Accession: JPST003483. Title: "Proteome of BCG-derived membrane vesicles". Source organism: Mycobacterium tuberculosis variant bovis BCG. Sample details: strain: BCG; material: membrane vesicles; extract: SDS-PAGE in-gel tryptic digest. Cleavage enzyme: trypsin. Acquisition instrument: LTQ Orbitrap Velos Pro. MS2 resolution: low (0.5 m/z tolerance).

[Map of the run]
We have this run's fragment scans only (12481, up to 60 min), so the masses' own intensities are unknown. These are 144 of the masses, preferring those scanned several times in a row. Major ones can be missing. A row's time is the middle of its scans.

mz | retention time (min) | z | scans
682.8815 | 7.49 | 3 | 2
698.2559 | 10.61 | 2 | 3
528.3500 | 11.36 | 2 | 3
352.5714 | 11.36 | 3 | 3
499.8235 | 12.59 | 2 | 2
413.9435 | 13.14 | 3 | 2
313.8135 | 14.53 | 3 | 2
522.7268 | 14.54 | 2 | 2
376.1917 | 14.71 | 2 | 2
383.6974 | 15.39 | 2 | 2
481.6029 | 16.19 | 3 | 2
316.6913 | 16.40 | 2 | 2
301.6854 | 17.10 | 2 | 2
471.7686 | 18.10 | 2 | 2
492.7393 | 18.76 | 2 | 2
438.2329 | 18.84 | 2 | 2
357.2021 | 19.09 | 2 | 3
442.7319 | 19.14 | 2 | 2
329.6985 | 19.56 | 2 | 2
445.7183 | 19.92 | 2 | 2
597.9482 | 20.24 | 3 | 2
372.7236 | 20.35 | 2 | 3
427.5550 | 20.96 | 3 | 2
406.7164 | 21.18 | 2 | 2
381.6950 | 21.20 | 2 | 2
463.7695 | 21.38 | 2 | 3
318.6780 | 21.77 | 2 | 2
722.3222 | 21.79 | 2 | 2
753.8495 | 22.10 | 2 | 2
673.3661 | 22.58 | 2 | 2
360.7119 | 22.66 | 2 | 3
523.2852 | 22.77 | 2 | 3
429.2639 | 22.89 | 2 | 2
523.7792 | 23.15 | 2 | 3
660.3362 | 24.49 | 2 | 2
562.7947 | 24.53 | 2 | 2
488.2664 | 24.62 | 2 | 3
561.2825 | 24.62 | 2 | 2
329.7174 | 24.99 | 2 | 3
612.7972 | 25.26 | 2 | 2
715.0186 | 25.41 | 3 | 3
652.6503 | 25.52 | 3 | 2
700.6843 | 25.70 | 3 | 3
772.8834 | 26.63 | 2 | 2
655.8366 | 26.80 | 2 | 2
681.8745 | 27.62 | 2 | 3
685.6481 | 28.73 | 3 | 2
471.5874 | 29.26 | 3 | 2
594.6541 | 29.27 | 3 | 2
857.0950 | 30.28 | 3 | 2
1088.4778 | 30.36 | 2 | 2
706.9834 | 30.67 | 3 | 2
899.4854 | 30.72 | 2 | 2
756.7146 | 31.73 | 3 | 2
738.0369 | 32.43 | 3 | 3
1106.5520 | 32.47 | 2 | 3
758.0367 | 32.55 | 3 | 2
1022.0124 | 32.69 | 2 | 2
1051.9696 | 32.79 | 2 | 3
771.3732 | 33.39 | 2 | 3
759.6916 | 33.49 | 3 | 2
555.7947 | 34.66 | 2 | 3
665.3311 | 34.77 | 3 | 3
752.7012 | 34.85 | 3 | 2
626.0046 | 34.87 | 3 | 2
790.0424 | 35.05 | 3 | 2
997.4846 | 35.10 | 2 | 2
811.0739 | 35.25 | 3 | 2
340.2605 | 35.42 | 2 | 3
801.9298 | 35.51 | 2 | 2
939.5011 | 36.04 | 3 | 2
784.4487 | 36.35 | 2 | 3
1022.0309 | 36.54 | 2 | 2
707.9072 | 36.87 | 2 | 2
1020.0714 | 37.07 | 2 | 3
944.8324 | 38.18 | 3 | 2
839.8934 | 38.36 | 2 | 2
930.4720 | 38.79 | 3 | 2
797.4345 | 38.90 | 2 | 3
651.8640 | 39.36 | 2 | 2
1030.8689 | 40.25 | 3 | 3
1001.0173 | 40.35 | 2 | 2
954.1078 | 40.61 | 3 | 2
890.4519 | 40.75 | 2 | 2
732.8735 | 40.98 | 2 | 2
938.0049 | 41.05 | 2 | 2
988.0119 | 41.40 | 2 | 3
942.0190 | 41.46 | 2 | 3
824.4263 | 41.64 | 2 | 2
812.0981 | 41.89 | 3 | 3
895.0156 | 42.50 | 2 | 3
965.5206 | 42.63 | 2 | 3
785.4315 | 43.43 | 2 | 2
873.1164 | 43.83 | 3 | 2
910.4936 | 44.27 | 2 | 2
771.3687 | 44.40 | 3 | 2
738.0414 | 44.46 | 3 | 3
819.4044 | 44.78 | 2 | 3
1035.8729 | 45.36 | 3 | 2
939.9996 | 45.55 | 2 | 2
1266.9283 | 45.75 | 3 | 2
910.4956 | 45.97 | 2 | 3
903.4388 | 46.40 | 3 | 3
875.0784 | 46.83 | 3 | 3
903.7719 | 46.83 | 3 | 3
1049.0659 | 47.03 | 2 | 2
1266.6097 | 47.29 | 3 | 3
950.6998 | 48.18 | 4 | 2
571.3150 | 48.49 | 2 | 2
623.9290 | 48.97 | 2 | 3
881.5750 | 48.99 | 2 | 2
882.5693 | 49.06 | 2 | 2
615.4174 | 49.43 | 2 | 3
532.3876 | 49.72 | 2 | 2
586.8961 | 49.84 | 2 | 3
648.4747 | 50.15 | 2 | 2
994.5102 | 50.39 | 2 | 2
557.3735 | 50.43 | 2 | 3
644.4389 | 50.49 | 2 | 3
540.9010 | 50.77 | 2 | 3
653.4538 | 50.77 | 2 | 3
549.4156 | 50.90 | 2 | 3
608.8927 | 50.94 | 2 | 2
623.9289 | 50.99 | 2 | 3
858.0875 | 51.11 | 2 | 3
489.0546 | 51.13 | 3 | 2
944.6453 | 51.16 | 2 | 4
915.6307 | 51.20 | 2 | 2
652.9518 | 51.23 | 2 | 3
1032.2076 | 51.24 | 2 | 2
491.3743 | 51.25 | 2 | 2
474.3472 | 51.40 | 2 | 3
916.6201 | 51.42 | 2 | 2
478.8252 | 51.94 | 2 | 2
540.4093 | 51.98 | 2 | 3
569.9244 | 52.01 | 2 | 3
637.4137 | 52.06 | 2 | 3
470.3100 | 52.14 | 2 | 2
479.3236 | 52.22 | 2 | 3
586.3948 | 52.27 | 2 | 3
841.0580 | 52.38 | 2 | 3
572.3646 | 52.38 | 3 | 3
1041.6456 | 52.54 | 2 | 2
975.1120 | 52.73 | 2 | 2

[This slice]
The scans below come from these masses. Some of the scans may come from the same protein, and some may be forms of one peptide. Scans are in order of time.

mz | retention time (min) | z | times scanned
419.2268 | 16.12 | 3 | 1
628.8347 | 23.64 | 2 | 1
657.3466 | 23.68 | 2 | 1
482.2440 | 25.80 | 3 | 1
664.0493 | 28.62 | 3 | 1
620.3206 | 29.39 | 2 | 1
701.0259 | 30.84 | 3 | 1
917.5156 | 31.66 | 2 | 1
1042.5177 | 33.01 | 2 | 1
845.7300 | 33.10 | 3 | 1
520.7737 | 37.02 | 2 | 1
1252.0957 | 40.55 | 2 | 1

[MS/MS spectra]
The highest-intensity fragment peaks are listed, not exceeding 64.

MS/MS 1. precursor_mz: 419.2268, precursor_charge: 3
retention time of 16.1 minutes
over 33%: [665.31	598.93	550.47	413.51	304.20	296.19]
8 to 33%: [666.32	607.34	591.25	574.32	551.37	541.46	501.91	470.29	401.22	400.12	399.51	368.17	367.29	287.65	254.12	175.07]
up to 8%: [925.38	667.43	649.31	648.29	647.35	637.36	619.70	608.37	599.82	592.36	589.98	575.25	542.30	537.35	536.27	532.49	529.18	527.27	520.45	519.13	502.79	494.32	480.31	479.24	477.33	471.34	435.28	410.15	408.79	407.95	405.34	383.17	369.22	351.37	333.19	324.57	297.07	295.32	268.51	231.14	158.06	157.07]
Rank 1: RPPQGEPYRR - 99%
Ions assigned: 296.19 = y4^2, 550.47 = y9^2, 665.31 = b6, 413.51 = precursor-H2O^3, 501.91 = y8^2, 541.46 = b9^2 or y9-H2O^2, 574.32 = y4-NH3, 591.25 = y4, 666.32 = b6 13C, 175.07 = y1, 254.12 = b2, 367.29 = y9^3, 648.29 = b6-NH3, 536.27 = b5, 479.24 = b4, 575.25 = y4-NH3 13C, 592.36 = y4 13C, 649.31 = b6-NH3 13C, 494.32 = y3, 537.35 = b5 13C, 925.38 = b8, 480.31 = b4 13C

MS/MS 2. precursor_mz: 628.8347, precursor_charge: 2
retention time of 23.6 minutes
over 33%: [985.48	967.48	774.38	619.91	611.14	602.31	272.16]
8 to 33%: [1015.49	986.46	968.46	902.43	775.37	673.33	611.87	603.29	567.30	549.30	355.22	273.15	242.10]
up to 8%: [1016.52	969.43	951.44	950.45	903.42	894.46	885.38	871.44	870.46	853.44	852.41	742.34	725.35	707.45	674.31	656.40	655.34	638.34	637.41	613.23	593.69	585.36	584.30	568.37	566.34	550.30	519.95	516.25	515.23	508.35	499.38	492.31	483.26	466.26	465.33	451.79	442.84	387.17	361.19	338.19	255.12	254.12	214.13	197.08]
Rank 1: QLLQTASQDPR - 99%
Ions assigned: 272.16 = y2, 619.91 = precursor-H2O^2, 967.48 = b9-H2O, 985.48 = b9, 602.31 = y5, 774.38 = y7, 968.46 = b9-H2O 13C, 673.33 = y6, 986.46 = b9 13C, 902.43 = y8, 1015.49 = y9, 603.29 = y5 13C, 355.22 = b3, 567.30 = b5-NH3, 775.37 = y7 13C, 242.10 = b2, 387.17 = y3, 515.23 = y4, 1016.52 = y9 13C, 903.42 = y8 13C, 466.26 = b4-NH3, 674.31 = y6 13C, 338.19 = b3-NH3, 483.26 = b4, 508.35 = y9^2, 451.79 = y8^2, 870.46 = b8, 638.34 = b6-NH3, 725.35 = b7-NH3, 568.37 = b5-NH3 13C, 465.33 = b4-H2O, 885.38 = y8-NH3, 214.13 = a2, 742.34 = b7, 637.41 = b6-H2O, 853.44 = b8-NH3, 566.34 = b5-H2O, 852.41 = b8-H2O, 516.25 = y4 13C, 254.12 = y2-H2O, 871.44 = b8 13C

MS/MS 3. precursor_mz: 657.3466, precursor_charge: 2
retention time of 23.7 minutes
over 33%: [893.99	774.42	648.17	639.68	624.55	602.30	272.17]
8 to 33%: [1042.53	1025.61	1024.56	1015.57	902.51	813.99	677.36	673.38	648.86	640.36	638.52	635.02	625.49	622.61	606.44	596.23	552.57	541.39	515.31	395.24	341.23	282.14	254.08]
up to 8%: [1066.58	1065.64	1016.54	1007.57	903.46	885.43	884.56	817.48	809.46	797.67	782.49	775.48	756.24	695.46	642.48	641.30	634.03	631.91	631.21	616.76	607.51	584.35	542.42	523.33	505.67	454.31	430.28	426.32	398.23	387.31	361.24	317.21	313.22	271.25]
Rank 1: (+57.02)-QLLQTASQDPR - 30%
Ions assigned: 648.17 = precursor-H2O^2, 602.30 = y5, 272.17 = y2, 774.42 = y7, 902.51 = y8, 1024.56 = b9-H2O, 1015.57 = y9, 673.38 = y6, 395.24 = b3-NH3, 282.14 = b2-NH3, 1025.61 = b9-H2O 13C, 1042.53 = b9, 515.31 = y4, 903.46 = y8 13C, 387.31 = y3, 695.46 = b6-NH3, 782.49 = b7-NH3, 885.43 = y8-NH3, 775.48 = y7 13C, 884.56 = y8-H2O, 523.33 = b4-NH3, 1016.54 = y9 13C, 584.35 = y5-H2O, 271.25 = a2

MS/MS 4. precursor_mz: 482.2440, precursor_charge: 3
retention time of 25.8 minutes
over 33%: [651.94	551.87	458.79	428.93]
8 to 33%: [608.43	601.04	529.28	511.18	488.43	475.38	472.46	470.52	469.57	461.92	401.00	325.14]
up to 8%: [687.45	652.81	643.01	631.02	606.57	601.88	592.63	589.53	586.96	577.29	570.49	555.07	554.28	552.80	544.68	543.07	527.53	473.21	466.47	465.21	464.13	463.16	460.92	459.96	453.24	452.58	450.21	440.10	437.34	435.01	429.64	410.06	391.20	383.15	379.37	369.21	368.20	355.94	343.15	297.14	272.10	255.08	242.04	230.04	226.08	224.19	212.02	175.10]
Rank 1: AASLWPNKGETDR - 99%
Ions assigned: 651.94 = y11^2, 551.87 = y9^2, 458.79 = y8^2 or y12^3, 608.43 = y10^2, 529.28 = b5, 325.14 = b4-H2O, 511.18 = b5-H2O, 391.20 = y3, 577.29 = y5, 175.10 = y1, 343.15 = b4

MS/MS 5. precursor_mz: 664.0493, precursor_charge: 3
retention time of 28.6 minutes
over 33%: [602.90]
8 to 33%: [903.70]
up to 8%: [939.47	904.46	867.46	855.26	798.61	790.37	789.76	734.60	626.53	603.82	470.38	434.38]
Rank 1: LAPIQPAHPVVPADAPGALR - 90%
Ions assigned: 602.90 = y18^3, 903.70 = y18^2, 734.60 = y15^2, 798.61 = y16^2, 434.38 = y9^2, 867.46 = y9

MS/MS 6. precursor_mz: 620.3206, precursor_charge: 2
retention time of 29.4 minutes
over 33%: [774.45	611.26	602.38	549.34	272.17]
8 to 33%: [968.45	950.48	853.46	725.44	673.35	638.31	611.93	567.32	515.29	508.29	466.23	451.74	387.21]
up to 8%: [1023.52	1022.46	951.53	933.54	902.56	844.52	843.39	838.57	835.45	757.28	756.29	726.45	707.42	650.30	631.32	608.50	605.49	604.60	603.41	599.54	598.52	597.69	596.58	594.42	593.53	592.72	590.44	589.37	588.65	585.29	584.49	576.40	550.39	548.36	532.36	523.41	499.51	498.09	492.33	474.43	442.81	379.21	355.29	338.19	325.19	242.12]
Relative to scan 2, this peptide measures about 17.03 Da lighter. Recurring here: scan 2's y3, y4, y5, y6, y7, y8, y8^2 and y9^2. Moved by the same mass: scan 2's b3 to 338.19, b4 to 466.23, b7 to 725.44, b8 to 853.46, b9 to 968.45.
Rank 1: (-17.03)-QLLQTASQDPR - 99%
Ions assigned: 602.38 = y5, 611.26 = precursor-H2O^2, 549.34 = b5-H2O, 272.17 = y2, 774.45 = y7, 950.48 = b9-H2O, 673.35 = y6, 567.32 = b5, 387.21 = y3, 638.31 = b6, 466.23 = b4, 968.45 = b9, 451.74 = y8^2, 725.44 = b7, 515.29 = y4, 508.29 = y9^2, 853.46 = b8, 338.19 = b3, 603.41 = y5 13C, 707.42 = b7-H2O, 585.29 = y5-NH3, 835.45 = b8-H2O, 756.29 = y7-H2O, 902.56 = y8, 726.45 = b7 13C

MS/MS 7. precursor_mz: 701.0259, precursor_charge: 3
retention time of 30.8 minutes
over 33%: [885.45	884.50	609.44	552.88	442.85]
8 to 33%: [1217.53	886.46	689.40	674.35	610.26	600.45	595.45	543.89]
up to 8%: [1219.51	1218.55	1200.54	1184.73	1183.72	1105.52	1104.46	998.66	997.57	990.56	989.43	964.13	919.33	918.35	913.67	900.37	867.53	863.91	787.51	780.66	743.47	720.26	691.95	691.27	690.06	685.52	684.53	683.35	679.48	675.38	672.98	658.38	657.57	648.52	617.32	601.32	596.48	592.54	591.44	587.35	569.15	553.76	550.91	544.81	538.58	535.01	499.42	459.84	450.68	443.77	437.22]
Rank 1: QGHGEPNPTWIPIGNQVTR - 99%
Ions assigned: 884.50 = y8, 609.44 = b11^2, 885.45 = y8 13C, 552.88 = b10^2, 442.85 = y8^2, 543.89 = b10-H2O^2, 600.45 = b11-H2O^2, 1217.53 = b11, 674.35 = y6, 499.42 = y9^2, 997.57 = y9, 1218.55 = b11 13C, 1104.46 = b10, 913.67 = b17^2, 964.13 = b18^2, 918.35 = b9, 998.66 = y9 13C, 592.54 = y10^2, 787.51 = y7, 675.38 = y6 13C, 617.32 = y5, 1183.72 = y10, 459.84 = b9^2, 863.91 = b16^2, 1200.54 = b11-NH3, 720.26 = b7, 1105.52 = b10 13C, 919.33 = b9 13C, 1184.73 = y10 13C

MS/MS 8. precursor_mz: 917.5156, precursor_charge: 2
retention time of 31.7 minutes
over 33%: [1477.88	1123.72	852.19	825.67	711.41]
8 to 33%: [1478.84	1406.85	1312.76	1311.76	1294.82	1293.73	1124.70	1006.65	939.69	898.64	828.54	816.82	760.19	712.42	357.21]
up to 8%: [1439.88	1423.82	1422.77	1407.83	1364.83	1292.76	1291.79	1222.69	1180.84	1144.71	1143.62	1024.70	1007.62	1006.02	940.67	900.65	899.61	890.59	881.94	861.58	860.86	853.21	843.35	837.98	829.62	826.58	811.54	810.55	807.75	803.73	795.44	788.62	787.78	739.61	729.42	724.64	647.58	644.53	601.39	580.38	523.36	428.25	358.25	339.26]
Rank 1: LAPIQPAHPVVPADAPGAL - 99%
Ions assigned: 825.67 = y17^2, 852.19 = b18^2 or y18-H2O^2, 1477.88 = b15, 1123.72 = b11, 711.41 = y8, 1478.84 = b15 13C, 357.21 = y4, 1311.76 = y14, 1124.70 = b11 13C, 816.82 = b17^2 or y17-H2O^2, 1293.73 = y14-H2O, 828.54 = b8, 1312.76 = y14 13C, 1406.85 = b14, 712.42 = y8 13C, 1294.82 = y14-H2O 13C, 1006.65 = y11, 1407.83 = b14 13C, 428.25 = y5, 1024.70 = b10, 339.26 = y4-H2O, 1291.79 = b13, 829.62 = b8 13C, 523.36 = b5, 1143.62 = y12, 1422.77 = y15-NH3, 358.25 = y4 13C, 1439.88 = y15, 1292.76 = b13 13C, 1423.82 = y15-NH3 13C, 1144.71 = y12 13C

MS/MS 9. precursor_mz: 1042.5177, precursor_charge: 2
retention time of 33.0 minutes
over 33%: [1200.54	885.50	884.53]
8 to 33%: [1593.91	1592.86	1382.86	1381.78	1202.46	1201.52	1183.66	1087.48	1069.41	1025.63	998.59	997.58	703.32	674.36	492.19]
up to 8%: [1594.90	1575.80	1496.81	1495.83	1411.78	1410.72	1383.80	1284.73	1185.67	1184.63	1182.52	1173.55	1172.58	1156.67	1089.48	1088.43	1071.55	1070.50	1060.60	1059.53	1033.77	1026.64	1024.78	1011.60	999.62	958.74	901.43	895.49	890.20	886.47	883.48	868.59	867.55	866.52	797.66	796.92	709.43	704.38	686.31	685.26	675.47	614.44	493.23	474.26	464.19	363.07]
Compared with scan 7, this peptide measures about 17.04 Da lighter. The peaks in common include scan 7's y6, y8, y9 and y10. Shifted by that mass: that scan's b7 to 703.32, b9 to 901.43, b10 to 1087.48, b11 to 1200.54.
Rank 1: (-17.03)-QGHGEPNPTWIPIGNQVTR - 99%
Ions assigned: 884.53 = y8, 1200.54 = b11, 885.50 = y8 13C, 1201.52 = b11 13C, 997.58 = y9, 1593.91 = y14 13C, 1592.86 = y14, 1381.78 = y12, 492.19 = b5, 998.59 = y9 13C, 703.32 = b7, 1382.86 = y12 13C, 1183.66 = y10, 1087.48 = b10, 674.36 = y6, 1069.41 = b10-H2O, 883.48 = b9-H2O, 1184.63 = y10 13C, 958.74 = y17^2, 1088.43 = b10 13C, 1182.52 = b11-H2O, 1410.72 = b13, 493.23 = b5 13C, 704.38 = b7 13C, 1172.58 = a11, 363.07 = b4, 890.20 = y16^2, 1411.78 = b13 13C, 675.47 = y6 13C, 1059.53 = a10, 464.19 = a5, 685.26 = b7-H2O, 796.92 = y14^2, 867.55 = y8-NH3, 901.43 = b9, 866.52 = y8-H2O, 868.59 = y8-NH3 13C, 474.26 = b5-H2O, 1284.73 = y11, 1495.83 = y13, 1575.80 = y14-NH3

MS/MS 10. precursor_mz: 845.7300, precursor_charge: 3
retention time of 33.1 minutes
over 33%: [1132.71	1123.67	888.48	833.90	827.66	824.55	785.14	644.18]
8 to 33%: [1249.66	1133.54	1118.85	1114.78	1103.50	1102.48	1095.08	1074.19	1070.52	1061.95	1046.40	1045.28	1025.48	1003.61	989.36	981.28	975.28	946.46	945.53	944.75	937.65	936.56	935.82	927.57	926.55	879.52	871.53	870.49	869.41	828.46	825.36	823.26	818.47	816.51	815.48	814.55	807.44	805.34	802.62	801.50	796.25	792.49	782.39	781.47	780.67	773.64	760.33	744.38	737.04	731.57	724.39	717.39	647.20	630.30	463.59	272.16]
Rank 1: GSNAM(+15.99)GLLQTLM(+15.99)TDGSGPQGTDVPR - 99%
Ions assigned: 1132.71 = b23^2, 833.90 = b17^2, 824.55 = y16^2, 888.48 = b9 or y17^2, 644.18 = y6, 1123.67 = b23-H2O^2, 869.41 = y8, 926.55 = y9, 975.28 = b20^2, 760.33 = b8, 870.49 = y8 13C, 647.20 = b7, 1025.48 = b21^2, 272.16 = y2, 1102.48 = b11, 717.39 = y14^2, 927.57 = y9 13C, 1070.52 = y11, 1249.66 = b12, 630.30 = b7-NH3, 989.36 = b10, 805.34 = b16^2, 1074.19 = b22-H2O^2

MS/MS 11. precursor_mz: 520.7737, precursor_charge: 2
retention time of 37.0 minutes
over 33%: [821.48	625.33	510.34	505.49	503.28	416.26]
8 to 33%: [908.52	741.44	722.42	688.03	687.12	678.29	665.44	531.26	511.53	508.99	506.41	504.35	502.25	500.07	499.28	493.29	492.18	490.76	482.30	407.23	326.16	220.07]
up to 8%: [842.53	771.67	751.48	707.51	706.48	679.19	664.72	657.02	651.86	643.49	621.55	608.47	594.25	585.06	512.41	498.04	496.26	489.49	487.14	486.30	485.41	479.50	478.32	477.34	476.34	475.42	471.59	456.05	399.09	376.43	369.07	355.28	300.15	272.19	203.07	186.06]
Rank 1: WLPIDPVSN - 99%
Ions assigned: 625.33 = b5, 416.26 = y4, 821.48 = b7, 510.34 = b4, 531.26 = y5, 741.44 = y7, 908.52 = b8, 220.07 = y2, 482.30 = a4, 722.42 = b6, 300.15 = b2, 272.19 = a2, 203.07 = y2-NH3

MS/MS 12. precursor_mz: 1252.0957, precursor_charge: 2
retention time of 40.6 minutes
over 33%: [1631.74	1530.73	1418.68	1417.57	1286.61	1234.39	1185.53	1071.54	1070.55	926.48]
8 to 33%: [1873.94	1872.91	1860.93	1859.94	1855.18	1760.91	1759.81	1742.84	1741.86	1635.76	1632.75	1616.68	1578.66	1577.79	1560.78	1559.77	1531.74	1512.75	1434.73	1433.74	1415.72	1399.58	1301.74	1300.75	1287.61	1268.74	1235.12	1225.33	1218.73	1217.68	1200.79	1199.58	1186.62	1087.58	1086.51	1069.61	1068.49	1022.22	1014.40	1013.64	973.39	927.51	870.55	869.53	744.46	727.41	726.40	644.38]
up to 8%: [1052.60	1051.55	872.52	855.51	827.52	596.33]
Relative to scan 10, this peptide measures about 31.99 Da lighter. Recurring here: that scan's y6, y8, y9 and y11. Moved by the same mass: scan 10's b12 to 1217.68.
Rank 1: GSNAMGLLQTLMTDGSGPQGTDVPR - 99%
Ions assigned: 1070.55 = y11, 1417.57 = y14, 1286.61 = y13, 926.48 = y9, 1418.68 = y14 13C, 1185.53 = y12, 1631.74 = y16, 1530.73 = y15, 1071.54 = y11 13C, 1632.75 = y16 13C, 869.53 = y8, 1759.81 = y17, 927.51 = y9 13C, 1433.74 = b14, 644.38 = y6, 1069.61 = b11-NH3, 727.41 = b8-NH3, 1872.91 = y18, 1531.74 = y15 13C, 1287.61 = y13 13C, 1068.49 = b11-H2O, 1013.64 = y10, 1873.94 = y18 13C, 1760.91 = y17 13C, 1577.79 = b16, 1742.84 = y17-NH3, 1217.68 = b12, 1087.58 = y21^2, 1560.78 = b16-NH3, 1086.51 = b11, 973.39 = b10, 1186.62 = y12 13C, 1199.58 = b12-H2O, 1741.86 = y17-H2O, 1415.72 = b14-H2O, 1300.75 = b13-H2O, 1218.73 = b12 13C, 1860.93 = b19 13C, 1578.66 = b16 13C, 744.46 = b8, 1859.94 = b19, 1616.68 = b17-H2O, 870.55 = y8 13C, 1559.77 = b16-H2O, 726.40 = b8-H2O, 1022.22 = y20^2, 1301.74 = b13-H2O 13C, 1434.73 = b14 13C, 1512.75 = y15-H2O, 1052.60 = y11-H2O, 872.52 = b9, 855.51 = b9-NH3

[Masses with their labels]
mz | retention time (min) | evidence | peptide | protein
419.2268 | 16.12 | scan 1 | RPPQGEPYRR | choD
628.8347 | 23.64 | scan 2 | QLLQTASQDPR | choD
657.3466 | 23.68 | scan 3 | (+57.02)-QLLQTASQDPR (only a guess) | choD, if the peptide is right
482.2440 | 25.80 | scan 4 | AASLWPNKGETDR | choD
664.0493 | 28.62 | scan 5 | LAPIQPAHPVVPADAPGALR | choD
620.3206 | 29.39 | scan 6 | (-17.03)-QLLQTASQDPR | choD
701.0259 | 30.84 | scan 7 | QGHGEPNPTWIPIGNQVTR | choD
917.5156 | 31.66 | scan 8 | LAPIQPAHPVVPADAPGAL | choD
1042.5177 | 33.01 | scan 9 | (-17.03)-QGHGEPNPTWIPIGNQVTR | choD
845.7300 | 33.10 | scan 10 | GSNAM(+15.99)GLLQTLM(+15.99)TDGSGPQGTDVPR | choD
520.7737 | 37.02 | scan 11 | WLPIDPVSN | choD
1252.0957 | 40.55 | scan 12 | GSNAMGLLQTLMTDGSGPQGTDVPR | choD

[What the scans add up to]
- Scans 1, 2, 4, 5, 6, 7, 8, 9, 10, 11 and 12: 8 peptides of Cholesterol oxidase (choD, P9WMV9). These scans cover residues 344-368, 371-381, 427-445 and 525-576 of its 578 residues. Scan 3 may belong here too.